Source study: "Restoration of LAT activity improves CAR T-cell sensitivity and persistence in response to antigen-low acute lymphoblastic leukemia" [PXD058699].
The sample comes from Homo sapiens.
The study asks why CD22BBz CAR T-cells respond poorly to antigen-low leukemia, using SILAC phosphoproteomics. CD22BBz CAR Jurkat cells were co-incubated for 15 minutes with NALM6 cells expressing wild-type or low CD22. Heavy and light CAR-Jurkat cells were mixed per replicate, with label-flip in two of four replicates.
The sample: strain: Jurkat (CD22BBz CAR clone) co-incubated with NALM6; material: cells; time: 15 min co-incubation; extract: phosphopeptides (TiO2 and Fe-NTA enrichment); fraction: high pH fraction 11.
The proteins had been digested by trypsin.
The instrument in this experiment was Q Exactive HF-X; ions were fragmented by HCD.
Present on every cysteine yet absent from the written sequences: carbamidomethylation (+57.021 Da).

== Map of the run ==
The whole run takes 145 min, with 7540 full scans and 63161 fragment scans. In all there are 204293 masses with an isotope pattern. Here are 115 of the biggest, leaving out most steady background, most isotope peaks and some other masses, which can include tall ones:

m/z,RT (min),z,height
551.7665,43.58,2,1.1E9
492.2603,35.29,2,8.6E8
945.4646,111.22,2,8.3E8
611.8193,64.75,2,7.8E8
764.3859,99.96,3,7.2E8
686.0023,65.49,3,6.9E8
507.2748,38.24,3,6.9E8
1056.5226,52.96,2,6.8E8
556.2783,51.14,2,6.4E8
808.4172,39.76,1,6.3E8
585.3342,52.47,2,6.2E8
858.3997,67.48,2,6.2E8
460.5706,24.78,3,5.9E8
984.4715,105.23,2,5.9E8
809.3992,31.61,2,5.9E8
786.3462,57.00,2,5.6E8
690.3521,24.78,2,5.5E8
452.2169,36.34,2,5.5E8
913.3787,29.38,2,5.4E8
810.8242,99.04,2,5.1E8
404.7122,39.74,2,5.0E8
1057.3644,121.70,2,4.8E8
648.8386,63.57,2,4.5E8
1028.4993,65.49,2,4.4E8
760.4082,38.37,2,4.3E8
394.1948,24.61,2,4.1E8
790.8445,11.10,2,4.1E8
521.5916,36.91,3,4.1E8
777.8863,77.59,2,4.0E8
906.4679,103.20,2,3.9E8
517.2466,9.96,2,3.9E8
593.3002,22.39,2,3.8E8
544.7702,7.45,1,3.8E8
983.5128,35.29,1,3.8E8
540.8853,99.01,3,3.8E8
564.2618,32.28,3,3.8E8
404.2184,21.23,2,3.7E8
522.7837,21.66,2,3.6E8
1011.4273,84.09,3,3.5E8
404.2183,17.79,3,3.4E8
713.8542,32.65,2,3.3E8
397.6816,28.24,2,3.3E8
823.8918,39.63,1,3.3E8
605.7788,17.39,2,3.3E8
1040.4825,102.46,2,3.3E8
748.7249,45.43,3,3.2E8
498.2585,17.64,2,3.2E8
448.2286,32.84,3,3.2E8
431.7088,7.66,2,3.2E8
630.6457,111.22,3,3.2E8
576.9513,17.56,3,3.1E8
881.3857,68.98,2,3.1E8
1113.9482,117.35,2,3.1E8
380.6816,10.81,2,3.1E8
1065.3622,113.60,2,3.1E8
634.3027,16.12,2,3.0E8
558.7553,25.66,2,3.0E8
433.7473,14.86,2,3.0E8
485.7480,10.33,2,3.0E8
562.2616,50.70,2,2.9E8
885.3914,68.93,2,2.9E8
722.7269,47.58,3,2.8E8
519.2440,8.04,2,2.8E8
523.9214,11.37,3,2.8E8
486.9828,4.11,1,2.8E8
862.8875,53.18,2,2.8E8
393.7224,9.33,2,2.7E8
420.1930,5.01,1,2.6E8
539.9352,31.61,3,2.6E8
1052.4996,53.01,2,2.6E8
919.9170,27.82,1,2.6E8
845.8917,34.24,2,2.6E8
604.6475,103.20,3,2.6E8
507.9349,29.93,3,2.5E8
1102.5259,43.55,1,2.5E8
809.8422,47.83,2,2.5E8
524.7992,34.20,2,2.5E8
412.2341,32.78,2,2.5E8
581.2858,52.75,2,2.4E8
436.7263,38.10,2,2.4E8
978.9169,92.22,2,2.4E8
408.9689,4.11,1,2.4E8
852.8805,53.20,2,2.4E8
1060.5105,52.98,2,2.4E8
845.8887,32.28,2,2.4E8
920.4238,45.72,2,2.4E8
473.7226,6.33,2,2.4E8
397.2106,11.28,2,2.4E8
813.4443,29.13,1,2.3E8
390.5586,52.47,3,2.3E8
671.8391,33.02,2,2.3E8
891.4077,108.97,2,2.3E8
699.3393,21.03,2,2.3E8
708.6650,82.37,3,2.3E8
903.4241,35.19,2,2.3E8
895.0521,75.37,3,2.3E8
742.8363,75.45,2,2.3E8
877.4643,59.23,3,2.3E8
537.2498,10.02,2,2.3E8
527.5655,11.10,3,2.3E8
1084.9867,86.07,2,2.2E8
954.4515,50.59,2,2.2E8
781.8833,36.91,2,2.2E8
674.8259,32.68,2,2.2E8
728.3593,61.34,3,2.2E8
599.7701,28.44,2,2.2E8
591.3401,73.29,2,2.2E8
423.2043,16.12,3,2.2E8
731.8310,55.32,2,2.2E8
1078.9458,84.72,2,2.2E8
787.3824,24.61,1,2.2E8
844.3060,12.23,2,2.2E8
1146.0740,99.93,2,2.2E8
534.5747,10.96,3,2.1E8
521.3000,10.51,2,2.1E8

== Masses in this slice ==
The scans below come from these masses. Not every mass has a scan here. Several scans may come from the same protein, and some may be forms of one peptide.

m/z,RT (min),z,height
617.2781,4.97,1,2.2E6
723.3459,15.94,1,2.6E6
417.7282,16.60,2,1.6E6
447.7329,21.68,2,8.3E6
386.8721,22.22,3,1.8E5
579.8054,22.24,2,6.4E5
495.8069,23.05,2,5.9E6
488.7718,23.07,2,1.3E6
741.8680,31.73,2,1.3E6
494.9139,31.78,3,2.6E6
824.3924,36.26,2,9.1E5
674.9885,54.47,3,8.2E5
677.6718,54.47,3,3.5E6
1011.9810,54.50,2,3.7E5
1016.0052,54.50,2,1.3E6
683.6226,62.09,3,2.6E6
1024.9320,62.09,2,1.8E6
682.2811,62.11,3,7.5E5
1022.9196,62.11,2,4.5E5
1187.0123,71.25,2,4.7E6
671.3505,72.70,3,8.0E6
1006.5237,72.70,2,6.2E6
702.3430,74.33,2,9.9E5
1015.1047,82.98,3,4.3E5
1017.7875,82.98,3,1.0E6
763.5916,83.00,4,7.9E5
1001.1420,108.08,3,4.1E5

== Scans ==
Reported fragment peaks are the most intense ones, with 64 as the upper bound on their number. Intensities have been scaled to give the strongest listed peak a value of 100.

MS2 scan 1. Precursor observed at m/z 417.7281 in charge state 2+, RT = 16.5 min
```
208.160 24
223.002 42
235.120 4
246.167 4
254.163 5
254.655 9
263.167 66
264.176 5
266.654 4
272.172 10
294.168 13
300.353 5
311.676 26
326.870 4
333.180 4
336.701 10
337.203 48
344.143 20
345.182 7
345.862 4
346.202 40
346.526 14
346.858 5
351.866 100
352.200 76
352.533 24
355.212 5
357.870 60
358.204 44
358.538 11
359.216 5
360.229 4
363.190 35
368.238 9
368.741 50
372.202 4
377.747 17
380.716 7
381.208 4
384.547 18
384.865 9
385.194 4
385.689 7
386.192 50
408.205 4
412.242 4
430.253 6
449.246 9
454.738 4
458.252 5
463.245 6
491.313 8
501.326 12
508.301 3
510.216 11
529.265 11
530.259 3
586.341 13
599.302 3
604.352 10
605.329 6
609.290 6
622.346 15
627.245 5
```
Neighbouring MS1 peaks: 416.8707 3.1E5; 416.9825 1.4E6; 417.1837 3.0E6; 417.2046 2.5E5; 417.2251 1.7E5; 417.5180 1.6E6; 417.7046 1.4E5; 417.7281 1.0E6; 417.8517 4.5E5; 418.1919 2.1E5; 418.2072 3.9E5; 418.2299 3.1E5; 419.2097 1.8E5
Fragment matches:
* 208.160 = y2
* 246.167 = b2-H3PO4
* 344.143 = b2
* 368.741 = precursor-H3PO4 2+
* 430.253 = b4-H3PO4
* 491.313 = y5
* 510.216 = b4-H2O
* 586.341 = b6-H3PO4
* 609.290 = b5-H2O
Rank 1: R[Label:13C(6)]T[Phospho]PSVGK[Label:2H(4)] 60%
Protein: Proliferation marker protein Ki-67 (MKI67, P46013), if the peptide is right

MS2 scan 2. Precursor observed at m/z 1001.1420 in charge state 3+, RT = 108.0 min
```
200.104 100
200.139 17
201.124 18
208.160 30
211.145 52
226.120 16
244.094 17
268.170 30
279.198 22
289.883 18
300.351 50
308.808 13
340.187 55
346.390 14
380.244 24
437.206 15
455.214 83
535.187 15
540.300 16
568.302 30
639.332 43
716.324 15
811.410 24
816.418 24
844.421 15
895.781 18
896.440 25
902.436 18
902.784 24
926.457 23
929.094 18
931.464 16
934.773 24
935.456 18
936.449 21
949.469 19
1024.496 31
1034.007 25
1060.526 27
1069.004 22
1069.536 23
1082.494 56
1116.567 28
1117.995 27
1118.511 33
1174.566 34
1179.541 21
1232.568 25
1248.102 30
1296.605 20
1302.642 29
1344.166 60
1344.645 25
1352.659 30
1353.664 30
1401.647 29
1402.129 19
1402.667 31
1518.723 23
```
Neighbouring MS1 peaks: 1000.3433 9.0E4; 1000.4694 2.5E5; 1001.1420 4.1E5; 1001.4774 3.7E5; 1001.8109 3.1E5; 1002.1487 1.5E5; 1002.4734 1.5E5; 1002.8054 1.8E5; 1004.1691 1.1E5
Fragment matches:
* 200.104 = b2
* 208.160 = y2
* 279.198 = y3
* 340.187 = internal-PLE
* 380.244 = y4
* 455.214 = internal-PLED
* 568.302 = internal-PLEDL
* 639.332 = internal-PLEDLA
* 816.418 = y16-H3PO4 2+
* 931.464 = y18-H3PO4 2+
* 934.773 = y26 3+
* 1024.496 = b10-H2O
* 1034.007 = b20-H2O 2+
* 1069.004 = y21-H3PO4 2+
* 1082.494 = y20 2+
* 1117.995 = y21 2+
* 1174.566 = y22 2+
* 1296.605 = y24 2+
* 1302.642 = y13-H3PO4
* 1352.659 = y26-H3PO4 2+
* 1401.647 = y26 2+
* 1518.723 = y15-H3PO4
Rank 1: AQPLEDLAGFTELSETSGHTQES[Phospho]LTAGK[Label:2H(4)] 55%; else AQPLEDLAGFTELSETS[Phospho]GHTQESLTAGK[Label:2H(4)] 15%; else AQPLEDLAGFTELSETSGHT[Phospho]QESLTAGK[Label:2H(4)] 10%
The site of the modification is ambiguous.
Protein: Proliferation marker protein Ki-67 (MKI67, P46013), if the peptide is right

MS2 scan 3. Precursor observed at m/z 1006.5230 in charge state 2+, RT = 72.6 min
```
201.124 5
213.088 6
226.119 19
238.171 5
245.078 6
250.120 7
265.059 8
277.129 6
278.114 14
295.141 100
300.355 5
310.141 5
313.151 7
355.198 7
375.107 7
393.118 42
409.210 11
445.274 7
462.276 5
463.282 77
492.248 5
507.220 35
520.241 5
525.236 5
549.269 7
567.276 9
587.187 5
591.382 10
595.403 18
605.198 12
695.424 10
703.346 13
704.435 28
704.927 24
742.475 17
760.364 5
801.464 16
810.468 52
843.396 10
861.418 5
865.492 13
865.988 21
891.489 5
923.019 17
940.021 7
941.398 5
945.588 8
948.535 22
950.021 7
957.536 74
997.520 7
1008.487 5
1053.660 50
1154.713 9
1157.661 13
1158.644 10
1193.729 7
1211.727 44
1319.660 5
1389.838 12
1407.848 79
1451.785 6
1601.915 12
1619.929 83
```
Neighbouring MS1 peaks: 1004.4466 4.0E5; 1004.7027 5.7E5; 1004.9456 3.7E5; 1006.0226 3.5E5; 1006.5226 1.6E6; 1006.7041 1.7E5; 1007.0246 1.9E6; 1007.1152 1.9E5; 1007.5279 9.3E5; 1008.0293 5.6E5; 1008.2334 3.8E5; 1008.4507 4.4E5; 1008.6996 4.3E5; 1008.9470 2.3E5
Fragment matches:
* 213.088 = internal-PD
* 226.119 = internal-PQ
* 238.171 = y2
* 265.059 = b2
* 295.141 = b3-H3PO4
* 310.141 = internal-PDP
* 313.151 = internal-PQS
* 355.198 = internal-PVGT
* 375.107 = b3-H2O
* 393.118 = b3
* 409.210 = internal-PDPV
* 445.274 = y4-H2O
* 463.282 = y4
* 507.220 = b5-H3PO4
* 567.276 = internal-PDPVGT
* 587.187 = b5-H2O
* 591.382 = internal-PTIFK[Label:2H(4)]
* 595.403 = y5
* 605.198 = b5
* 695.424 = y13-H2O 2+
* 703.346 = b7-H3PO4
* 742.475 = y6
* 760.364 = b8-H3PO4
* 801.464 = y15-H2O 2+
* 810.468 = y15 2+
* 861.418 = b9-H3PO4
* 865.492 = y16-H2O 2+
* 865.988 = y16-NH3 2+
* 923.019 = y17 2+
* 957.536 = precursor-H3PO4 2+
* 997.520 = precursor-H2O 2+
* 1053.660 = y9
* 1154.713 = y10
* 1211.727 = y11
* 1319.660 = b13-H3PO4
* 1389.838 = y13-H2O
* 1407.848 = y13
* 1451.785 = b14-H3PO4
* 1601.915 = y15-H2O
* 1619.929 = y15
Rank 1: S[Phospho]PQPDPVGTPTIFK[Label:2H(4)]PQSK[Label:2H(4)] 99%
Protein: Proliferation marker protein Ki-67 (MKI67, P46013)

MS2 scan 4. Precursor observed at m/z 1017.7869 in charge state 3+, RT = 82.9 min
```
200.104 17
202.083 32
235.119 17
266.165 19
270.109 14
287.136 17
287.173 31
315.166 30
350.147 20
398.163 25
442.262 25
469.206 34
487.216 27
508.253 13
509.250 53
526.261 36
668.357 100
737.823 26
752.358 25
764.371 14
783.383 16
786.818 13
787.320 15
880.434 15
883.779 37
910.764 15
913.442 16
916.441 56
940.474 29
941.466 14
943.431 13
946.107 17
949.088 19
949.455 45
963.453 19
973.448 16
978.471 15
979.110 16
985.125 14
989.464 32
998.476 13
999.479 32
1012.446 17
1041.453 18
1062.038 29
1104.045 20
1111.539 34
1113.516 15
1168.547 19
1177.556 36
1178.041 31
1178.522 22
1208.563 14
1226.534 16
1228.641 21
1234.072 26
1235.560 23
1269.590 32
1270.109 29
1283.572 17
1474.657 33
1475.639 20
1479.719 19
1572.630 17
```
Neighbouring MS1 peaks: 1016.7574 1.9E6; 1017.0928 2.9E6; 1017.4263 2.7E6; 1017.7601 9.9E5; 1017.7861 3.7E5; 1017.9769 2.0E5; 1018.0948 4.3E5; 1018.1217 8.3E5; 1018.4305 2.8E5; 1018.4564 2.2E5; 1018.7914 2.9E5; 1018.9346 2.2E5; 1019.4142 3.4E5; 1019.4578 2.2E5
Fragment matches:
* 200.104 = internal-AAG
* 266.165 = y2
* 270.109 = b3-H2O
* 287.136 = internal-SAQ
* 398.163 = b4-H2O
* 469.206 = b5-H2O
* 487.216 = b5
* 737.823 = y14-H3PO4 2+
* 786.818 = y14 2+
* 787.320 = y14 2+ iso1
* 963.453 = y18-H3PO4 2+
* 985.125 = precursor-H3PO4 3+
* 998.476 = b20-H2O 2+
* 1012.446 = y18 2+
* 1041.453 = y9-H3PO4
* 1177.556 = y22-H3PO4 2+
* 1178.522 = y10-H3PO4
* 1226.534 = y22 2+
* 1234.072 = y23-H3PO4 2+
* 1269.590 = y24-H3PO4 2+
* 1474.657 = y14-H3PO4
* 1479.719 = b14
* 1572.630 = y14
Rank 1: ESAQAIEDLAGFK[Label:2H(4)]DPAAGHTEES[Phospho]MTDDK[Label:2H(4)] 55%; else ESAQAIEDLAGFK[Label:2H(4)]DPAAGHT[Phospho]EESMTDDK[Label:2H(4)] 20%; else ESAQAIEDLAGFK[Label:2H(4)]DPAAGHTEESMT[Phospho]DDK[Label:2H(4)] 15%
The site of the modification is ambiguous.
Protein: Proliferation marker protein Ki-67 (MKI67, P46013)

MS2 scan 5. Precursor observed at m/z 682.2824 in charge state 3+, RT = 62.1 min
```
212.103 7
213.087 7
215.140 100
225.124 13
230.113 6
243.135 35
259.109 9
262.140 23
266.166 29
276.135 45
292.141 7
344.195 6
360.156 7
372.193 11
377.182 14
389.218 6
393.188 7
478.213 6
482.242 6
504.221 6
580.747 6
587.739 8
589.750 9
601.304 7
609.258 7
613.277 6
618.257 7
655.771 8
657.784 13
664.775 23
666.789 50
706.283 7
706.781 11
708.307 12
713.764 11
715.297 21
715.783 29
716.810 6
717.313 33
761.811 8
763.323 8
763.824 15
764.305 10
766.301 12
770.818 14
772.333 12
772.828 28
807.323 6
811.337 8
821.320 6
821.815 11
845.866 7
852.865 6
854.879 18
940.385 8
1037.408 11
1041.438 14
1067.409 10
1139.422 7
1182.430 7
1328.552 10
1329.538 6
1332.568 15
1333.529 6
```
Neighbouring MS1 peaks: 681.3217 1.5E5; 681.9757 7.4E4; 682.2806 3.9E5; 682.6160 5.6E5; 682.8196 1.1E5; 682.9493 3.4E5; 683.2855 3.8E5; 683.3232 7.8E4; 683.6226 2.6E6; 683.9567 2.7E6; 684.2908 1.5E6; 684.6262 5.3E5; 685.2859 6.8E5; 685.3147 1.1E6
Fragment matches:
* 215.140 = a2
* 225.124 = b2-H2O
* 243.135 = b2
* 262.140 = y2
* 292.141 = internal-PGH
* 372.193 = b3-H2O
* 377.182 = internal-FQT
* 389.218 = internal-LFQ
* 393.188 = internal-TPGH
* 478.213 = y4
* 587.739 = y10-H3PO4 2+
* 601.304 = b5-H2O
* 609.258 = y5
* 664.775 = y12-H3PO4 2+
* 713.764 = y12 2+
* 715.297 = y13-H3PO4 2+
* 807.323 = y7-H3PO4
* 852.865 = y15-H3PO4 2+
* 1037.408 = y9-H3PO4
* 1328.552 = y12-H3PO4
Rank 1: ELFQTPGHTEES[Phospho]MTDDK 60%; else ELFQTPGHT[Phospho]EESMTDDK 35%
The site of the modification is ambiguous.
Protein: Proliferation marker protein Ki-67 (MKI67, P46013)

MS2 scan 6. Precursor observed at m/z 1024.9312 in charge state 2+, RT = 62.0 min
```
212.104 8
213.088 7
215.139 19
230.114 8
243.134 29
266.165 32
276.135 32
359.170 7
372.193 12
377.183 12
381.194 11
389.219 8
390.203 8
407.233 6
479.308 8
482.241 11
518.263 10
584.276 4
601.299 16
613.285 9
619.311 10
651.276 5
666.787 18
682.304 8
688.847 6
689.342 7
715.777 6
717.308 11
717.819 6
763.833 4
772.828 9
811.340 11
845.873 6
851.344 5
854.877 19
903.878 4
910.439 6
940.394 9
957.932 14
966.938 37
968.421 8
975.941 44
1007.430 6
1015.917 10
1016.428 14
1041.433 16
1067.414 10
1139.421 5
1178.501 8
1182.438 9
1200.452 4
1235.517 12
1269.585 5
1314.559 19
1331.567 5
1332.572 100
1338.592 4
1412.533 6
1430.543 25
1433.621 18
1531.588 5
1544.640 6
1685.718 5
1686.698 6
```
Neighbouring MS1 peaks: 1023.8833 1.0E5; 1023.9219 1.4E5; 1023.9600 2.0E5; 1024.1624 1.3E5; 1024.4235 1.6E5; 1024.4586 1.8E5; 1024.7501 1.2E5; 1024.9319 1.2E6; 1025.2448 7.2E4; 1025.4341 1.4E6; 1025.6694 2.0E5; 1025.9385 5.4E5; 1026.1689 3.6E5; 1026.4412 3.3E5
Fragment matches:
* 212.104 = internal-QT-H2O
* 215.139 = a2
* 230.114 = internal-QT
* 243.134 = b2
* 266.165 = y2
* 276.135 = internal-FQ
* 359.170 = internal-FQT-H2O
* 372.193 = b3-H2O
* 377.183 = internal-FQT
* 381.194 = y3
* 389.219 = internal-LFQ
* 390.203 = b3
* 482.241 = y4
* 518.263 = b4
* 601.299 = b5-H2O
* 613.285 = y5
* 619.311 = b5
* 651.276 = internal-PGHTEE
* 666.787 = y12-H3PO4 2+
* 682.304 = y6-H3PO4
* 715.777 = y12 2+
* 717.308 = y13-H3PO4 2+
* 811.340 = y7-H3PO4
* 854.877 = y15-H3PO4 2+
* 903.878 = y15 2+
* 910.439 = b8
* 940.394 = y8-H3PO4
* 975.941 = precursor-H3PO4 2+
* 1015.917 = precursor-H2O 2+
* 1016.428 = precursor-NH3 2+
* 1041.433 = y9-H3PO4
* 1139.421 = y9
* 1178.501 = y10-H3PO4
* 1235.517 = y11-H3PO4
* 1269.585 = b11
* 1332.572 = y12-H3PO4
* 1338.592 = b12-H3PO4
* 1412.533 = y12-H2O
* 1430.543 = y12
* 1433.621 = y13-H3PO4
* 1531.588 = y13
* 1685.718 = b15-H3PO4
Rank 1: ELFQTPGHTEES[Phospho]MTDDK[Label:2H(4)] 98%
Protein: Proliferation marker protein Ki-67 (MKI67, P46013)

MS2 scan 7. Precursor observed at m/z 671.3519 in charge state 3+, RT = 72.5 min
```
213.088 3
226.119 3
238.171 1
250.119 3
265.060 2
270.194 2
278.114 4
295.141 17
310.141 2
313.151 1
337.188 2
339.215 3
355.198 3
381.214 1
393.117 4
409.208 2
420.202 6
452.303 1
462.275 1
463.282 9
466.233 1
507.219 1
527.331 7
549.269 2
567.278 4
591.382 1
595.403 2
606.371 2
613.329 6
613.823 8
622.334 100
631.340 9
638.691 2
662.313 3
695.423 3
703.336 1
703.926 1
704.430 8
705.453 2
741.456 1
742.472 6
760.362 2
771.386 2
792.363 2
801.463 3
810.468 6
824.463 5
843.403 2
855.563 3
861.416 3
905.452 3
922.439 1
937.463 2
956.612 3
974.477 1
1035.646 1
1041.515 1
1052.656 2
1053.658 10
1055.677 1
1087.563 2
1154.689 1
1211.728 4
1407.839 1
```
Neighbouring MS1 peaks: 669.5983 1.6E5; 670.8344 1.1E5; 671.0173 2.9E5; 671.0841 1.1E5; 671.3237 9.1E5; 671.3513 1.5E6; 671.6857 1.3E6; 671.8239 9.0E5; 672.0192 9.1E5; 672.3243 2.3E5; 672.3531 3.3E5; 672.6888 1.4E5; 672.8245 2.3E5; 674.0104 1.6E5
Same neutral mass as scan 3, at another charge and at about the same time. The peaks in common include scan 3's y4, y5, y6, y9, y10, y11, y13 and y15 2+.
Fragment matches:
* 238.171 = y2
* 265.060 = b2
* 295.141 = b3-H3PO4
* 310.141 = internal-PDP
* 313.151 = internal-PQS
* 355.198 = internal-PVGT
* 393.117 = b3
* 409.208 = internal-PDPV
* 463.282 = y4
* 466.233 = internal-PDPVG
* 507.219 = b5-H3PO4
* 527.331 = y9 2+
* 567.278 = internal-PDPVGT
* 591.382 = internal-PTIFK[Label:2H(4)]
* 595.403 = y5
* 606.371 = y11 2+
* 638.691 = precursor-H3PO4 3+
* 695.423 = y13-H2O 2+
* 703.336 = b7-H3PO4
* 704.430 = y13 2+
* 742.472 = y6
* 760.362 = b8-H3PO4
* 801.463 = y15-H2O 2+
* 810.468 = y15 2+
* 855.563 = y7
* 861.416 = b9-H3PO4
* 956.612 = y8
* 1035.646 = y9-H2O
* 1053.658 = y9
* 1154.689 = y10
* 1211.728 = y11
* 1407.839 = y13
Rank 1: S[Phospho]PQPDPVGTPTIFK[Label:2H(4)]PQSK[Label:2H(4)] 99%
Protein: Proliferation marker protein Ki-67 (MKI67, P46013)

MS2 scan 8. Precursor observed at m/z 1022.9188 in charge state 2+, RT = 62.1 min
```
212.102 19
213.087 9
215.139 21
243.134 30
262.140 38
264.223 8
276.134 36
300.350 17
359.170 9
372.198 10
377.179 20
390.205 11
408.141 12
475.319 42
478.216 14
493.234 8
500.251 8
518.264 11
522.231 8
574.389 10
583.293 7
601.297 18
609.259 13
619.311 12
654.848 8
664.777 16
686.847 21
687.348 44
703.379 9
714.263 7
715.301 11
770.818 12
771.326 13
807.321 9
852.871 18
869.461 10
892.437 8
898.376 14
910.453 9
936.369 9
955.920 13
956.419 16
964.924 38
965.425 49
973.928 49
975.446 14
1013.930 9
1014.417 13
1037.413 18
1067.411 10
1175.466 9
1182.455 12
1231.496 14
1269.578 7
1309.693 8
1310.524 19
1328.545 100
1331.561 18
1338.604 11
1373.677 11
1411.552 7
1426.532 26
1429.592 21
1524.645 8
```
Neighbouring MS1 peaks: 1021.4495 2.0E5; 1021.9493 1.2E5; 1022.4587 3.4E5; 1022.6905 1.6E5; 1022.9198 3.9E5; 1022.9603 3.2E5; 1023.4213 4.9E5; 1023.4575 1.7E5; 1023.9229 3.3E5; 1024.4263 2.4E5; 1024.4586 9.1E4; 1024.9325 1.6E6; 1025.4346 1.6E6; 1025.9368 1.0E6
Against scan 6, the neutral mass is about 4.02 Da lighter. The peaks in common include scan 6's b2, b3, b4, b5, b8 and b11. Moved by the same mass: that scan's y2 to 262.140, y4 to 478.216, y5 to 609.259, y12 to 1426.532.
Fragment matches:
* 215.139 = a2
* 243.134 = b2
* 262.140 = y2
* 276.134 = internal-FQ
* 372.198 = b3-H2O
* 390.205 = b3
* 478.216 = y4
* 500.251 = b4-H2O
* 518.264 = b4
* 522.231 = internal-PGHTE
* 601.297 = b5-H2O
* 609.259 = y5
* 619.311 = b5
* 664.777 = y12-H3PO4 2+
* 715.301 = y13-H3PO4 2+
* 807.321 = y7-H3PO4
* 852.871 = y15-H3PO4 2+
* 892.437 = b8-H2O
* 910.453 = b8
* 936.369 = y8-H3PO4
* 973.928 = precursor-H3PO4 2+
* 1013.930 = precursor-H2O 2+
* 1014.417 = precursor-NH3 2+
* 1037.413 = y9-H3PO4
* 1231.496 = y11-H3PO4
* 1269.578 = b11
* 1328.545 = y12-H3PO4
* 1338.604 = b12-H3PO4
* 1426.532 = y12
* 1429.592 = y13-H3PO4
Rank 1: ELFQTPGHTEES[Phospho]MTDDK 98%
Protein: Proliferation marker protein Ki-67 (MKI67, P46013)

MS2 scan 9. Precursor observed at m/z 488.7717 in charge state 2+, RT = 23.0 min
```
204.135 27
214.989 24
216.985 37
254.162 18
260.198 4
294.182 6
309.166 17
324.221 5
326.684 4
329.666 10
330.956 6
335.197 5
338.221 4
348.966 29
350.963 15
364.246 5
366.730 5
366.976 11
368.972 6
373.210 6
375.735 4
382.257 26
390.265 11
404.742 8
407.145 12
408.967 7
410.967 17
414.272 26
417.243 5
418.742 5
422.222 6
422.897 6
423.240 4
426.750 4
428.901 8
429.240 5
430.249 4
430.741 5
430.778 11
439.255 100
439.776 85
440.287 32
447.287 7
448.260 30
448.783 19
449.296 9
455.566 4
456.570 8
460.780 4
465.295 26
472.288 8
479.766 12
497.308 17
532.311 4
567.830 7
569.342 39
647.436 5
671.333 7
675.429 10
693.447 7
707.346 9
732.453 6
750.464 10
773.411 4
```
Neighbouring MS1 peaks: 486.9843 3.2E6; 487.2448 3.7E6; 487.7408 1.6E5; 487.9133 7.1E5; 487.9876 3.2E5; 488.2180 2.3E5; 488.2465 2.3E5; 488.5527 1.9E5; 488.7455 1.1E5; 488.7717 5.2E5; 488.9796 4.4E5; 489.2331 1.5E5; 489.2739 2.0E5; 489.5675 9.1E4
Fragment matches:
* 204.135 = y2
* 254.162 = b2
* 338.221 = b6-H3PO4 2+
* 364.246 = b3-H2O
* 366.730 = b7-H3PO4 2+
* 382.257 = b3
* 414.272 = y4
* 465.295 = b4-H3PO4
* 479.766 = precursor-H2O 2+
* 497.308 = y5-H3PO4
* 675.429 = b6-H3PO4
* 732.453 = b7-H3PO4
* 773.411 = b6
Rank 1: RPKT[Phospho]PLGK 99%
Protein: Proliferation marker protein Ki-67 (MKI67, P46013)

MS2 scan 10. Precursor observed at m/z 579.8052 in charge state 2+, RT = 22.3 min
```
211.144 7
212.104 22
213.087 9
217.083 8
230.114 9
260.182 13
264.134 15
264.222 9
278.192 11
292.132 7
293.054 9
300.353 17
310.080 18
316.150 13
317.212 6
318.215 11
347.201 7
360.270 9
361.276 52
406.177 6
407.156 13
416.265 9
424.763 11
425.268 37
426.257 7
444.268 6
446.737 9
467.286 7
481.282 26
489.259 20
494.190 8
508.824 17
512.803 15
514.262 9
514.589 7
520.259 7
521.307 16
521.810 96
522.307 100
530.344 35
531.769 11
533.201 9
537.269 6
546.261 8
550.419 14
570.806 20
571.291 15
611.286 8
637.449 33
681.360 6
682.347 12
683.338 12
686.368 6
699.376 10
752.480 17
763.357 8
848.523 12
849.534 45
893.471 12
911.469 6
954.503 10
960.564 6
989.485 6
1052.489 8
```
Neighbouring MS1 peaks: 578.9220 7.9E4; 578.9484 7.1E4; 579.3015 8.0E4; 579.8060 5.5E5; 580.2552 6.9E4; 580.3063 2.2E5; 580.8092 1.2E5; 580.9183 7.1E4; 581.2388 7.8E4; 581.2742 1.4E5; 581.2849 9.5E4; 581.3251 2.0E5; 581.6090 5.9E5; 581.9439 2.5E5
Fragment matches:
* 212.104 = b2-H3PO4
* 264.222 = y2
* 293.054 = b2-NH3
* 310.080 = b2
* 361.276 = y3
* 416.265 = y8-H2O 2+
* 425.268 = y8 2+
* 489.259 = internal-PDSGK[Label:2H(4)]
* 550.419 = y5
* 570.806 = precursor-H2O 2+
* 571.291 = precursor-NH3 2+
* 637.449 = y6
* 752.480 = y7
* 849.534 = y8
Rank 1: QT[Phospho]PDSGK[Label:2H(4)]PLK[Label:2H(4)] 99%
Protein: Proliferation marker protein Ki-67 (MKI67, P46013)

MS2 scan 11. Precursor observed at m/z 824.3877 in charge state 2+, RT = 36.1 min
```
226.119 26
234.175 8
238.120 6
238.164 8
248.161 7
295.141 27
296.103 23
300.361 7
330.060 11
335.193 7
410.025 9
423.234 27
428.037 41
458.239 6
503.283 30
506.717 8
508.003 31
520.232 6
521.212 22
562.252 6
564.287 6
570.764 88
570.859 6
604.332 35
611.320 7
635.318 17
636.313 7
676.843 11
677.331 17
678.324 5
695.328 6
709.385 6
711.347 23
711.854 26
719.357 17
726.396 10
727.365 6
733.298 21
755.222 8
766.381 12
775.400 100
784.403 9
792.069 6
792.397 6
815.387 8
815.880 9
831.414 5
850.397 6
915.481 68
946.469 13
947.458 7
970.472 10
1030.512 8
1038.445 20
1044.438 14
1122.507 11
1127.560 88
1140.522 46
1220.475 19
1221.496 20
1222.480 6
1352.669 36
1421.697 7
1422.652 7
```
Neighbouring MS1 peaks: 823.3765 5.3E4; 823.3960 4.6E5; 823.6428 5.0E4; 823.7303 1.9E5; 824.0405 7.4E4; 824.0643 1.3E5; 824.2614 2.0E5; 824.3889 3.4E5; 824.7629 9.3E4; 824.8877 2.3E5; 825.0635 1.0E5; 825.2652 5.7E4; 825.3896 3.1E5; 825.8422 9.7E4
Fragment matches:
* 226.119 = internal-PQ
* 248.161 = y2
* 296.103 = b2
* 335.193 = y3
* 423.234 = b4-H3PO4
* 458.239 = y9 2+
* 503.283 = y5
* 521.212 = b4
* 564.287 = y11 2+
* 604.332 = y6
* 635.318 = b6-H3PO4
* 676.843 = y13 2+
* 711.347 = y14-H3PO4 2+
* 711.854 = y14-H3PO4 2+ iso1
* 719.357 = y7
* 733.298 = b6
* 775.400 = precursor-H3PO4 2+
* 815.387 = precursor-H2O 2+
* 815.880 = precursor-NH3 2+
* 915.481 = y9
* 946.469 = b9-H3PO4
* 1030.512 = y10
* 1044.438 = b9
* 1127.560 = y11
* 1352.669 = y13
* 1421.697 = y14-H3PO4
Rank 1: KS[Phospho]PQPDPVDTPASTK 99%
Protein: Proliferation marker protein Ki-67 (MKI67, P46013)

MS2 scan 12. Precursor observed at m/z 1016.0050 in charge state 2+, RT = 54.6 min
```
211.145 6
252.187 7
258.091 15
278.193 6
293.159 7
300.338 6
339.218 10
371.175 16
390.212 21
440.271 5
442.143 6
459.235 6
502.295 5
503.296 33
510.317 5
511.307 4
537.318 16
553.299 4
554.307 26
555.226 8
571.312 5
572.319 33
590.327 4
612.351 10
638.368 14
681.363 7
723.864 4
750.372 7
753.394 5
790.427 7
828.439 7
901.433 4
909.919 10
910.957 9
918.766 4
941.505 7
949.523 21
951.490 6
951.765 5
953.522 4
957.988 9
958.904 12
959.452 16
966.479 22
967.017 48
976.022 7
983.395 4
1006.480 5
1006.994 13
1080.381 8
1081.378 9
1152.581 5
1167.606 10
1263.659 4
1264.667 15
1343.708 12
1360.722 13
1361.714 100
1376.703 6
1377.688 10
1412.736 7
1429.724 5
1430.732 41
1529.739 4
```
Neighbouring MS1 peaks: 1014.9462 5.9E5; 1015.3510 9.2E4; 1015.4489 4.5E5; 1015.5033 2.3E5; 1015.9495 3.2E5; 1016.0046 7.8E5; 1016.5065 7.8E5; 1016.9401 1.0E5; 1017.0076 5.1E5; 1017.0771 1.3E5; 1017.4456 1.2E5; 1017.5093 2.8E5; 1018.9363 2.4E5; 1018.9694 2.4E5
Fragment matches:
* 211.145 = b2
* 252.187 = y2
* 258.091 = internal-PC
* 293.159 = internal-CK[Label:2H(4)]
* 339.218 = y3
* 371.175 = b3
* 390.212 = internal-PCK[Label:2H(4)]
* 440.271 = y4
* 503.296 = b4
* 511.307 = y5
* 553.299 = b10-H3PO4 2+
* 572.319 = b5-H3PO4
* 612.351 = y6
* 681.363 = y13 2+
* 941.505 = y9
* 959.452 = y17 2+
* 967.017 = precursor-H3PO4 2+
* 1006.994 = precursor-H2O 2+
* 1167.606 = y11
* 1264.667 = y12
* 1343.708 = y13-H2O
* 1361.714 = y13
* 1430.732 = y14-H3PO4
Rank 1: IPCK[Label:2H(4)]S[Phospho]PPPELTDTATSTK[Label:2H(4)] 99%
Protein: Proliferation marker protein Ki-67 (MKI67, P46013)

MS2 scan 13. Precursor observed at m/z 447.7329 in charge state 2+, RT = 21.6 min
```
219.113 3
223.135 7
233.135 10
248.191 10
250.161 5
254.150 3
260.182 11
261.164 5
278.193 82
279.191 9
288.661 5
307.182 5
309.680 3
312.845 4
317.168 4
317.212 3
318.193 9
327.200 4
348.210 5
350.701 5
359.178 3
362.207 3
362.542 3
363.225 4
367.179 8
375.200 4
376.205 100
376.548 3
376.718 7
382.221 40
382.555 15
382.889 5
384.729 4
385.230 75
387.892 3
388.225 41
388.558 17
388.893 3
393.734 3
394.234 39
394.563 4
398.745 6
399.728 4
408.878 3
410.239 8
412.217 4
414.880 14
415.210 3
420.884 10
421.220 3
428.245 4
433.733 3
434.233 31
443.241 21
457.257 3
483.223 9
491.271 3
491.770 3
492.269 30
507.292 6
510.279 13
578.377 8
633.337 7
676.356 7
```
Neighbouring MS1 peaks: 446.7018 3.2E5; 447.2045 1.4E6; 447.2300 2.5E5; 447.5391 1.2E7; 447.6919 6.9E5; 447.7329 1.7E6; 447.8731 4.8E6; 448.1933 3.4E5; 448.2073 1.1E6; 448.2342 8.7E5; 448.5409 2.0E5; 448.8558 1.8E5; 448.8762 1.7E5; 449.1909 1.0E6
Fragment matches:
* 219.113 = b2
* 248.191 = y2
* 317.212 = y3-H3PO4
* 363.225 = y6-H3PO4 2+
* 398.745 = precursor-H3PO4 2+
* 412.217 = y6 2+
* 578.377 = y5-H3PO4
* 676.356 = y5
Rank 1: AFK[Label:2H(4)]ES[Phospho]PK[Label:2H(4)] 35%
Protein: Proliferation marker protein Ki-67 (MKI67, P46013), if the peptide is right

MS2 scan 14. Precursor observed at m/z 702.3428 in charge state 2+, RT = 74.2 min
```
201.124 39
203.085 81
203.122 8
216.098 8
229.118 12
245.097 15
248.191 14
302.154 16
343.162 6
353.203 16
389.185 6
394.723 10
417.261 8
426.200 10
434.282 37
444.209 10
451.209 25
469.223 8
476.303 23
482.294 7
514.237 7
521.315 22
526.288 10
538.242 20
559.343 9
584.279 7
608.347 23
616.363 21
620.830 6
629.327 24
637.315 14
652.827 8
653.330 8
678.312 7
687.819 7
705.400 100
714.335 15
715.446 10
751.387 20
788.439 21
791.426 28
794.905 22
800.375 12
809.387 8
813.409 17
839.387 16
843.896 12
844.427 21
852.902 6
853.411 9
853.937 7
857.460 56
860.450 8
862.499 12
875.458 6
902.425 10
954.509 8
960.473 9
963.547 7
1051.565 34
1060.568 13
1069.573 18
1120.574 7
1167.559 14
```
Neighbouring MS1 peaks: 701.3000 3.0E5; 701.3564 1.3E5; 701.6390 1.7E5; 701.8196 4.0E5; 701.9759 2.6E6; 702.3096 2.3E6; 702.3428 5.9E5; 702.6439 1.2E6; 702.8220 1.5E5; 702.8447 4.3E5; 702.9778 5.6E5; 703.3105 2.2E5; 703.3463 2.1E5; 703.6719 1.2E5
Fragment matches:
* 201.124 = a2
* 229.118 = b2
* 343.162 = b3
* 426.200 = b4-H2O
* 444.209 = b4
* 476.303 = y4
* 559.343 = y5-H3PO4
* 616.363 = y6-H3PO4
* 714.335 = y6
* 813.409 = y7
* 862.499 = y8-H3PO4
* 960.473 = y8
* 963.547 = y9-H3PO4
Rank 1: DINTFVGT[Phospho]PVEK[Label:2H(4)] 99%
Protein: Proliferation marker protein Ki-67 (MKI67, P46013)

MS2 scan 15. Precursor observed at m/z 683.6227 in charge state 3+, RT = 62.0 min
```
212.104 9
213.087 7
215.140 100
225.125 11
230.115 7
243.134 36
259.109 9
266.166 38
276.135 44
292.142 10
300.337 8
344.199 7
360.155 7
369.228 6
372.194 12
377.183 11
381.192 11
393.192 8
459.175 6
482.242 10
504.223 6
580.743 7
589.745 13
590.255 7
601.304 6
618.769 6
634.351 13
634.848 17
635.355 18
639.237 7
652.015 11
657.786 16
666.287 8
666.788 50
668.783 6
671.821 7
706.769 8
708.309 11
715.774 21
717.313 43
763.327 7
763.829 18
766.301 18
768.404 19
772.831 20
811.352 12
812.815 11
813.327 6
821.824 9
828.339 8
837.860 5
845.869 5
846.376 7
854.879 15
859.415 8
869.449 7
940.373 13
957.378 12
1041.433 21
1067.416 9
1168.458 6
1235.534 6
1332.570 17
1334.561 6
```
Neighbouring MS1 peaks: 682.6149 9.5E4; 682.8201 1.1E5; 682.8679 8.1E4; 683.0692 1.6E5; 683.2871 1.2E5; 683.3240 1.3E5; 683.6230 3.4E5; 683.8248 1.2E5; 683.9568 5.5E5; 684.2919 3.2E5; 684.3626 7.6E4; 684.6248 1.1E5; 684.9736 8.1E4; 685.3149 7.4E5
Same neutral mass as scan 6, at another charge and at about the same time. Recurring here: that scan's b2, y2, y3, y4 and y12 2+.
Fragment matches:
* 212.104 = internal-QT-H2O
* 215.140 = a2
* 225.125 = b2-H2O
* 230.115 = internal-QT
* 243.134 = b2
* 266.166 = y2
* 276.135 = internal-FQ
* 292.142 = internal-PGH
* 372.194 = b3-H2O
* 377.183 = internal-FQT
* 381.192 = y3
* 482.242 = y4
* 589.745 = y10-H3PO4 2+
* 601.304 = b5-H2O
* 666.788 = y12-H3PO4 2+
* 706.769 = y12-H2O 2+
* 715.774 = y12 2+
* 717.313 = y13-H3PO4 2+
* 766.301 = y13 2+
* 811.352 = y7-H3PO4
* 821.824 = y14-NH3 2+
* 854.879 = y15-H3PO4 2+
* 1041.433 = y9-H3PO4
* 1332.570 = y12-H3PO4
Rank 1: ELFQTPGHTEES[Phospho]MTDDK[Label:2H(4)] 90%; else ELFQTPGHT[Phospho]EESMTDDK[Label:2H(4)] 5%
The site of the modification is ambiguous.
Protein: Proliferation marker protein Ki-67 (MKI67, P46013)

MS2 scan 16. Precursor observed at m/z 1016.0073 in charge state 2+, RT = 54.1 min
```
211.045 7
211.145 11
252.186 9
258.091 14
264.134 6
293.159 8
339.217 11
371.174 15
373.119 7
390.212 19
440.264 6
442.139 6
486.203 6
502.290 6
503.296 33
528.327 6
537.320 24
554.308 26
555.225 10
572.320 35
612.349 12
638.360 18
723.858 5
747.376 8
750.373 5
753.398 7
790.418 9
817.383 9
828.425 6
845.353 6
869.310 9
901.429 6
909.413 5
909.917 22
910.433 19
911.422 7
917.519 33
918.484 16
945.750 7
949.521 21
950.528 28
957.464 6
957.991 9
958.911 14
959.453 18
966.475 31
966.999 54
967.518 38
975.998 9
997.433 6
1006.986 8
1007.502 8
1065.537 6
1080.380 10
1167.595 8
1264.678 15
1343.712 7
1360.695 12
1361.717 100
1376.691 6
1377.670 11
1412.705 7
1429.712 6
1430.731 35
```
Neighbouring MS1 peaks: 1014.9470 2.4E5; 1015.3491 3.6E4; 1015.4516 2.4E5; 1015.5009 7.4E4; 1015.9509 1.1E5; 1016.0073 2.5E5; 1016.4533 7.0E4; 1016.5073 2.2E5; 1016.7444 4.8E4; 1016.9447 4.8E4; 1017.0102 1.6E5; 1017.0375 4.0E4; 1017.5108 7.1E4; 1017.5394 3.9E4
The same precursor as scan 12 and at about the same time. Shared peaks include scan 12's b4, y2, y3, y4, y6, y11, y13 and y17 2+.
Fragment matches:
* 211.145 = b2
* 252.186 = y2
* 258.091 = internal-PC
* 293.159 = internal-CK[Label:2H(4)]
* 339.217 = y3
* 371.174 = b3
* 390.212 = internal-PCK[Label:2H(4)]
* 440.264 = y4
* 503.296 = b4
* 572.320 = b5-H3PO4
* 612.349 = y6
* 747.376 = b14-H3PO4 2+
* 828.425 = y8
* 959.453 = y17 2+
* 966.999 = precursor-H3PO4 2+
* 1006.986 = precursor-H2O 2+
* 1007.502 = precursor-NH3 2+
* 1167.595 = y11
* 1343.712 = y13-H2O
* 1361.717 = y13
* 1430.731 = y14-H3PO4
Rank 1: IPCK[Label:2H(4)]S[Phospho]PPPELTDTATSTK[Label:2H(4)] 99%
Protein: Proliferation marker protein Ki-67 (MKI67, P46013)

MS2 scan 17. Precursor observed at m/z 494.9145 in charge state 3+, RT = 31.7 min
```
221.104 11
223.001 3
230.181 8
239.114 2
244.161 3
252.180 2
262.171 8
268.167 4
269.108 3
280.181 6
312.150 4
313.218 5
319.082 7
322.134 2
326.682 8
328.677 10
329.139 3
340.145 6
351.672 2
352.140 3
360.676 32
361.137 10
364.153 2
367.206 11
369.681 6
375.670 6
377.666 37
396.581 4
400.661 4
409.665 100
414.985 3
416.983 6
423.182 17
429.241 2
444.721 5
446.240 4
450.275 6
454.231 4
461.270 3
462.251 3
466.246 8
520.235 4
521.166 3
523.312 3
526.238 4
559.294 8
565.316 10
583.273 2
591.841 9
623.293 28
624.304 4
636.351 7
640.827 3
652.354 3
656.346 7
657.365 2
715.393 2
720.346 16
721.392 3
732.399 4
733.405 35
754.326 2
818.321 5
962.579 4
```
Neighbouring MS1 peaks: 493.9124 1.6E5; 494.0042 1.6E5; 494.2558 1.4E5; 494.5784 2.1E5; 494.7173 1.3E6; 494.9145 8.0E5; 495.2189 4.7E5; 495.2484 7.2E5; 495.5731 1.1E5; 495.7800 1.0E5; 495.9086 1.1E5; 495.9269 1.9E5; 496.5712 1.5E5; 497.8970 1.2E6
Fragment matches:
* 262.171 = y2-H2O
* 268.167 = internal-PAV
* 280.181 = y2
* 312.150 = a3
* 322.134 = b3-H2O
* 326.682 = b6-H3PO4 2+
* 340.145 = b3
* 367.206 = y7 2+
* 375.670 = b6 2+
* 423.182 = b4-H3PO4
* 454.231 = internal-PAVGE
* 462.251 = precursor-H3PO4 3+
* 466.246 = y4
* 520.235 = b5-H3PO4
* 523.312 = y10-H3PO4 2+
* 565.316 = y5
* 583.273 = internal-PAVGEE
* 591.841 = y11-H3PO4 2+
* 636.351 = y6
* 640.827 = y11 2+
* 652.354 = b6-H3PO4
* 657.365 = y12-H3PO4 2+
* 715.393 = y7-H2O
* 733.405 = y7
* 962.579 = y9
Rank 1: AMHT[Phospho]PK[Label:2H(4)]PAVGEEK[Label:2H(4)] 99%
Protein: Proliferation marker protein Ki-67 (MKI67, P46013)

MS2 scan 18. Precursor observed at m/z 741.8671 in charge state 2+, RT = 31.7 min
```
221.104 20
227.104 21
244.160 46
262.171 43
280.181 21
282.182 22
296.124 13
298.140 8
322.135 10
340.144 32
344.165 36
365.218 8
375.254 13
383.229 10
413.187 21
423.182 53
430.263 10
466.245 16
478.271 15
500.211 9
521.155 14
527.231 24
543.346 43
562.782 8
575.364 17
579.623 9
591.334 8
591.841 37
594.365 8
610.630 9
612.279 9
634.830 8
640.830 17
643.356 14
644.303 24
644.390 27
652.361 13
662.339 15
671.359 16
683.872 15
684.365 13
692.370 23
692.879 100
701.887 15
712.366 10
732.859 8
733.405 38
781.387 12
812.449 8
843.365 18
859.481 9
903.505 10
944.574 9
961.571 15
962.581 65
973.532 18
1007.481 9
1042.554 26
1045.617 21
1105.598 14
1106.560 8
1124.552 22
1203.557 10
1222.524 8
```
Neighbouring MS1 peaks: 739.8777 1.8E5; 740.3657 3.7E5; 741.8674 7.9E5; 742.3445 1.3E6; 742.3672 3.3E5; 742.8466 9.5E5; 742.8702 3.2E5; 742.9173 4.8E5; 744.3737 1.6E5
Same neutral mass as scan 17, in a different charge state and at about the same time. Shared peaks include scan 17's b3, y2, y4, y7, y9 and y11 2+.
Fragment matches:
* 262.171 = y2-H2O
* 280.181 = y2
* 322.135 = b3-H2O
* 340.144 = b3
* 423.182 = b4-H3PO4
* 466.245 = y4
* 521.155 = b4
* 591.841 = y11-H3PO4 2+
* 640.830 = y11 2+
* 652.361 = b6-H3PO4
* 692.879 = precursor-H3PO4 2+
* 732.859 = precursor-H2O 2+
* 733.405 = y7
* 944.574 = y9-H2O
* 962.581 = y9
* 1045.617 = y10-H3PO4
* 1203.557 = b11
Rank 1: AMHT[Phospho]PK[Label:2H(4)]PAVGEEK[Label:2H(4)] 99%
Protein: Proliferation marker protein Ki-67 (MKI67, P46013)

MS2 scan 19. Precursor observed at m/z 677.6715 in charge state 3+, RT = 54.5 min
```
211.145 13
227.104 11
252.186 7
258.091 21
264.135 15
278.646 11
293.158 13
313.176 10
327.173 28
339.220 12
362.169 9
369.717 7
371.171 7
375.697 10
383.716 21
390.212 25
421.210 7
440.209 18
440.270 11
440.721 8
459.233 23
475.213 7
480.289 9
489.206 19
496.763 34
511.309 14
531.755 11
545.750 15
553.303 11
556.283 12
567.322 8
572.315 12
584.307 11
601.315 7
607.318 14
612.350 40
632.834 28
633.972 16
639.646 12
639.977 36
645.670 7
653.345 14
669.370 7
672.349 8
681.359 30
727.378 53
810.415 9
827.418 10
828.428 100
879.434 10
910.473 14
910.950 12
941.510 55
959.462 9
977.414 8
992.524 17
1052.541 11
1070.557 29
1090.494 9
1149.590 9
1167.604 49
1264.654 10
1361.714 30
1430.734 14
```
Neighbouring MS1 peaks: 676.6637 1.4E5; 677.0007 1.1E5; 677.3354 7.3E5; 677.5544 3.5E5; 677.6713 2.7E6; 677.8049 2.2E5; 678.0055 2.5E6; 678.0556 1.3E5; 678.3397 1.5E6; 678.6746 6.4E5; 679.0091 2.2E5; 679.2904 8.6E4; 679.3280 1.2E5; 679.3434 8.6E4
The same neutral mass as scan 12, at another charge and at about the same time. Recurring here: scan 12's y5, y6, y9, y11, y12, y13, y13 2+ and y17 2+.
Fragment matches:
* 211.145 = b2
* 227.104 = internal-PE
* 252.186 = y2
* 258.091 = internal-PC
* 293.158 = internal-CK[Label:2H(4)]
* 339.220 = y3
* 371.171 = b3
* 383.716 = b7-H3PO4 2+
* 390.212 = internal-PCK[Label:2H(4)]
* 421.210 = internal-PPPE
* 440.270 = y4
* 496.763 = b9-H3PO4 2+
* 511.309 = y5
* 545.750 = b9 2+
* 553.303 = b10-H3PO4 2+
* 572.315 = b5-H3PO4
* 584.307 = y11 2+
* 612.350 = y6
* 632.834 = y12 2+
* 639.977 = y17 3+
* 669.370 = b6-H3PO4
* 672.349 = y13-H2O 2+
* 681.359 = y13 2+
* 727.378 = y7
* 810.415 = y8-H2O
* 828.428 = y8
* 910.473 = y17-H3PO4 2+
* 941.510 = y9
* 959.462 = y17 2+
* 992.524 = b9-H3PO4
* 1052.541 = y10-H2O
* 1070.557 = y10
* 1090.494 = b9
* 1149.590 = y11-H2O
* 1167.604 = y11
* 1264.654 = y12
* 1361.714 = y13
* 1430.734 = y14-H3PO4
Rank 1: IPCK[Label:2H(4)]S[Phospho]PPPELTDTATSTK[Label:2H(4)] 99%
Protein: Proliferation marker protein Ki-67 (MKI67, P46013)

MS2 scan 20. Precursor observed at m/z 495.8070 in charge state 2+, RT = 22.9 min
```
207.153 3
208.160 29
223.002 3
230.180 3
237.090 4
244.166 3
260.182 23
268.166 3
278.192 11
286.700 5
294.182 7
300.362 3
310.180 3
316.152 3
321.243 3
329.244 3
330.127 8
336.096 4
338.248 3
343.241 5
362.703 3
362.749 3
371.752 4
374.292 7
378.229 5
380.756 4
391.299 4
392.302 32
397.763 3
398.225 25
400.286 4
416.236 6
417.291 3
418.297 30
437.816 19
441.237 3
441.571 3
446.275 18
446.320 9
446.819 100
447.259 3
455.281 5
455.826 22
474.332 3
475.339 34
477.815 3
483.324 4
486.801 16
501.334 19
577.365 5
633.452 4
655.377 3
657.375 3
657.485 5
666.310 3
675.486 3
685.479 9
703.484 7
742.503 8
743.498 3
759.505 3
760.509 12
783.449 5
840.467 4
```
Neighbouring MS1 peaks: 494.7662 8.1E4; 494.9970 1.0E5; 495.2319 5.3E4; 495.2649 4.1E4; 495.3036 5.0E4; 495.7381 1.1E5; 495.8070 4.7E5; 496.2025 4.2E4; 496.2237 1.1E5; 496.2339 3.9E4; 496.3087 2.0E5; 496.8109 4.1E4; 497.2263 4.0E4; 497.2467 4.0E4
Fragment matches:
* 208.160 = y2
* 230.180 = internal-PK[Label:2H(4)]
* 260.182 = b2
* 268.166 = internal-PLG
* 286.700 = b5-H3PO4 2+
* 321.243 = y3
* 343.241 = b6-H3PO4 2+
* 371.752 = b7-H3PO4 2+
* 374.292 = b3-H2O
* 392.302 = b3
* 400.286 = y4-H2O
* 418.297 = y4
* 446.819 = precursor-H3PO4 2+
* 475.339 = b4-H3PO4
* 486.801 = precursor-H2O 2+
* 501.334 = y5-H3PO4
* 633.452 = y6-H3PO4
* 685.479 = b6-H3PO4
* 742.503 = b7-H3PO4
* 783.449 = b6
* 840.467 = b7
Rank 1: R[Label:13C(6)]PK[Label:2H(4)]T[Phospho]PLGK[Label:2H(4)] 99%
Protein: Proliferation marker protein Ki-67 (MKI67, P46013)

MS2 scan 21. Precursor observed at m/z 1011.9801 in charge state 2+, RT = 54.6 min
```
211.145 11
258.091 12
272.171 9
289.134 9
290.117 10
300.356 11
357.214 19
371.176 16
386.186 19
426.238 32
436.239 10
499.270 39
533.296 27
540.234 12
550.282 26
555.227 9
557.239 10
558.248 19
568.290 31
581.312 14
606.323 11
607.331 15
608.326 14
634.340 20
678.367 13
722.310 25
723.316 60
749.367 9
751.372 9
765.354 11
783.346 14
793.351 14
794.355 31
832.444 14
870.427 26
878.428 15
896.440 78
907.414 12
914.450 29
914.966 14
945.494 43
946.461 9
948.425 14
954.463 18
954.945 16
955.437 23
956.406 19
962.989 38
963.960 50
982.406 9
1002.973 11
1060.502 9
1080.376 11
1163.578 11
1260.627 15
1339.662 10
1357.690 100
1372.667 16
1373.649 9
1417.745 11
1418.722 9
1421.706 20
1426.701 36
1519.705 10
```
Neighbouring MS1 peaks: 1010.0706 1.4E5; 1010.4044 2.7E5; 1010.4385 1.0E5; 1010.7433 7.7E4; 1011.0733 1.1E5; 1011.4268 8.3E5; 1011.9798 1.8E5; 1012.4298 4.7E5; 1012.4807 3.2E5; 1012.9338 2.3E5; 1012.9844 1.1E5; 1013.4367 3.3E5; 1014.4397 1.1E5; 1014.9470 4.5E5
Compared with scan 19, this peptide measures about 8.05 Da lighter. Recurring here: that scan's b2 and b3. Shifted by that mass, divided by the ion's charge: that scan's y17 2+ to 955.437.
Fragment matches:
* 211.145 = b2
* 371.176 = b3
* 386.186 = internal-PCK
* 436.239 = y4
* 499.270 = b4
* 568.290 = b5-H3PO4
* 608.326 = y6
* 794.355 = b14 2+
* 955.437 = y17 2+
* 962.989 = precursor-H3PO4 2+
* 1002.973 = precursor-H2O 2+
* 1163.578 = y11
* 1260.627 = y12
* 1339.662 = y13-H2O
* 1357.690 = y13
* 1418.722 = b13-H3PO4
* 1426.701 = y14-H3PO4
Rank 1: IPCKS[Phospho]PPPELTDTATSTK 99%
Protein: Proliferation marker protein Ki-67 (MKI67, P46013)

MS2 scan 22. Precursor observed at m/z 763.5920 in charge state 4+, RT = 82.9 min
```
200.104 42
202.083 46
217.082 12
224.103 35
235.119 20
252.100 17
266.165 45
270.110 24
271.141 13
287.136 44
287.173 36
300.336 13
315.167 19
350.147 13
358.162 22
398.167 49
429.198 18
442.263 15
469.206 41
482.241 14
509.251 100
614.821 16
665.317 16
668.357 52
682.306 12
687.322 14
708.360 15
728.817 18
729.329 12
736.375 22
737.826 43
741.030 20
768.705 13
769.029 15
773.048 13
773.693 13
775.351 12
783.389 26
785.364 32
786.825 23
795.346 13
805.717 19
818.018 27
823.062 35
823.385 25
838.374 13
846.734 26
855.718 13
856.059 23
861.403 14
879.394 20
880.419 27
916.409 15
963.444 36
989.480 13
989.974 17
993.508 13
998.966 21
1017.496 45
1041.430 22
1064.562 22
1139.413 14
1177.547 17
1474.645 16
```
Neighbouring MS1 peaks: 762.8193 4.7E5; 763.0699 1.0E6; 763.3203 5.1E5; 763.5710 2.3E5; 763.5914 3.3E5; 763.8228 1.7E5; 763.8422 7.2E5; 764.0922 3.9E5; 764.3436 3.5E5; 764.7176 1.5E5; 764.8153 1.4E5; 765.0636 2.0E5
Fragment matches:
* 200.104 = internal-AAG
* 217.082 = b2
* 266.165 = y2
* 270.110 = b3-H2O
* 271.141 = internal-AQA
* 287.136 = internal-SAQ
* 358.162 = internal-IED
* 398.167 = b4-H2O
* 429.198 = internal-AIED
* 469.206 = b5-H2O
* 482.241 = y4
* 682.306 = y6-H3PO4
* 737.826 = y14-H3PO4 2+
* 786.825 = y14 2+
* 795.346 = y15-H3PO4 2+
* 818.018 = y22 3+
* 855.718 = y23 3+
* 856.059 = y23 3+ iso1
* 861.403 = y16-H3PO4 2+
* 879.394 = y24 3+
* 963.444 = y18-H3PO4 2+
* 1041.430 = y9-H3PO4
* 1139.413 = y9
* 1177.547 = y22-H3PO4 2+
* 1474.645 = y14-H3PO4
Rank 1: ESAQAIEDLAGFK[Label:2H(4)]DPAAGHTEES[Phospho]MTDDK[Label:2H(4)] 85%
Protein: Proliferation marker protein Ki-67 (MKI67, P46013)

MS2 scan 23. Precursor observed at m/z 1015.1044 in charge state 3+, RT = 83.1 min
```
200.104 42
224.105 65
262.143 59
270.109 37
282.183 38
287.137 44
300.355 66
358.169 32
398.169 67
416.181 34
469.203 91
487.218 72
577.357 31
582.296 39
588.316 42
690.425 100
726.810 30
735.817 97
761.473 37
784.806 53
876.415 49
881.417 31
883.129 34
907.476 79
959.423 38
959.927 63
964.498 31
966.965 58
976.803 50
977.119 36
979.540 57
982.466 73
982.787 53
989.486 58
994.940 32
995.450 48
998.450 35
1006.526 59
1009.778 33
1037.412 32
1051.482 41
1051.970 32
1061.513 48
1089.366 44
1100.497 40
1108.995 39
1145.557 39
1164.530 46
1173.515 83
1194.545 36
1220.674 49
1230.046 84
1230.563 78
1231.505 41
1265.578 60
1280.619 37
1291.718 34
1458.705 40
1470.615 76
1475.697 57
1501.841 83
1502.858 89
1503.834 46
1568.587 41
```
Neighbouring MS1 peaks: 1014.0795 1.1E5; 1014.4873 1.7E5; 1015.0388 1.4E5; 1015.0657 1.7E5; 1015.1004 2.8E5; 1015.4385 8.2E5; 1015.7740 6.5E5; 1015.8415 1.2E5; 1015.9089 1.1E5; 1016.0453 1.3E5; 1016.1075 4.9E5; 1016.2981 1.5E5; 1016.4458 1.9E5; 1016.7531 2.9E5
Fragment matches:
* 200.104 = internal-AAG
* 262.143 = y2
* 270.109 = b3-H2O
* 287.137 = internal-SAQ
* 398.169 = b4-H2O
* 416.181 = b4
* 469.203 = b5-H2O
* 487.218 = b5
* 582.296 = b6-H2O
* 735.817 = y14-H3PO4 2+
* 784.806 = y14 2+
* 959.423 = y18-H3PO4 2+
* 959.927 = y18-H3PO4 2+ iso1
* 982.466 = precursor-H3PO4 3+
* 994.940 = y19-H3PO4 2+
* 995.450 = y19-H3PO4 2+ iso1
* 1037.412 = y9-H3PO4
* 1051.482 = y20-H3PO4 2+
* 1061.513 = b21-NH3 2+
* 1108.995 = y21-H3PO4 2+
* 1173.515 = y22-H3PO4 2+
* 1230.046 = y23-H3PO4 2+
* 1231.505 = y11-H3PO4
* 1265.578 = y24-H3PO4 2+
* 1458.705 = b14-NH3
* 1470.615 = y14-H3PO4
* 1475.697 = b14
* 1568.587 = y14
Rank 1: ESAQAIEDLAGFKDPAAGHTEES[Phospho]MTDDK 60%; else ESAQAIEDLAGFKDPAAGHT[Phospho]EESMTDDK 20%; else ESAQAIEDLAGFKDPAAGHTEESMT[Phospho]DDK 10%
The site of the modification is ambiguous.
Protein: Proliferation marker protein Ki-67 (MKI67, P46013)

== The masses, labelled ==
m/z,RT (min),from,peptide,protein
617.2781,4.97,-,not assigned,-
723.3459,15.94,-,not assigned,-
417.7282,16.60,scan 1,R[Label:13C(6)]T[Phospho]PSVGK[Label:2H(4)] (uncertain),"MKI67, if the peptide is right"
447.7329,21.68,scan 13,AFK[Label:2H(4)]ES[Phospho]PK[Label:2H(4)] (only a guess),"MKI67, if the peptide is right"
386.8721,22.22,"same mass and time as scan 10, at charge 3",QT[Phospho]PDSGK[Label:2H(4)]PLK[Label:2H(4)],MKI67
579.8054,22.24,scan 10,QT[Phospho]PDSGK[Label:2H(4)]PLK[Label:2H(4)],MKI67
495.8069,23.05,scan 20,R[Label:13C(6)]PK[Label:2H(4)]T[Phospho]PLGK[Label:2H(4)],MKI67
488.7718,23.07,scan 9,RPKT[Phospho]PLGK,MKI67
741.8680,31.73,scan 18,AMHT[Phospho]PK[Label:2H(4)]PAVGEEK[Label:2H(4)],MKI67
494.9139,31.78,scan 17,AMHT[Phospho]PK[Label:2H(4)]PAVGEEK[Label:2H(4)],MKI67
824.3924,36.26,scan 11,KS[Phospho]PQPDPVDTPASTK,MKI67
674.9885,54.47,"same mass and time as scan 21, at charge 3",IPCKS[Phospho]PPPELTDTATSTK,MKI67
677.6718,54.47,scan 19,IPCK[Label:2H(4)]S[Phospho]PPPELTDTATSTK[Label:2H(4)],MKI67
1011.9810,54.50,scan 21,IPCKS[Phospho]PPPELTDTATSTK,MKI67
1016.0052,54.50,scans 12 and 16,IPCK[Label:2H(4)]S[Phospho]PPPELTDTATSTK[Label:2H(4)],MKI67
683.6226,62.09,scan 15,ELFQTPGHTEES[Phospho]MTDDK[Label:2H(4)] (site uncertain),MKI67
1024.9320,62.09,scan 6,ELFQTPGHTEES[Phospho]MTDDK[Label:2H(4)],MKI67
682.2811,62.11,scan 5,ELFQTPGHTEES[Phospho]MTDDK (site uncertain),MKI67
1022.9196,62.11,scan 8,ELFQTPGHTEES[Phospho]MTDDK,MKI67
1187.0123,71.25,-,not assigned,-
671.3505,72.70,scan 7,S[Phospho]PQPDPVGTPTIFK[Label:2H(4)]PQSK[Label:2H(4)],MKI67
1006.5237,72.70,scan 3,S[Phospho]PQPDPVGTPTIFK[Label:2H(4)]PQSK[Label:2H(4)],MKI67
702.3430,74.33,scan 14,DINTFVGT[Phospho]PVEK[Label:2H(4)],MKI67
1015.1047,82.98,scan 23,ESAQAIEDLAGFKDPAAGHTEES[Phospho]MTDDK (site uncertain),MKI67
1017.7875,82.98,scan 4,ESAQAIEDLAGFK[Label:2H(4)]DPAAGHTEES[Phospho]MTDDK[Label:2H(4)] (site uncertain),MKI67
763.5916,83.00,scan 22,ESAQAIEDLAGFK[Label:2H(4)]DPAAGHTEES[Phospho]MTDDK[Label:2H(4)],MKI67
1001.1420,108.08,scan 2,AQPLEDLAGFTELSETSGHTQES[Phospho]LTAGK[Label:2H(4)] (uncertain),"MKI67, if the peptide is right"

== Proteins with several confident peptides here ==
- Scans 3, 4, 5, 6, 7, 8, 9, 10, 11, 12, 14, 15, 16, 17, 18, 19, 20, 21, 22 and 23: 9 peptides of Proliferation marker protein Ki-67 (MKI67, P46013). These scans cover residues 1781-1793, 1916-1927, 1959-1975, 2120-2127, 2223-2240, 2343-2357, 2584-2601, 2792-2819 and 2948-2957 of its 3256 residues. Scans 1, 2 and 13 may belong here too.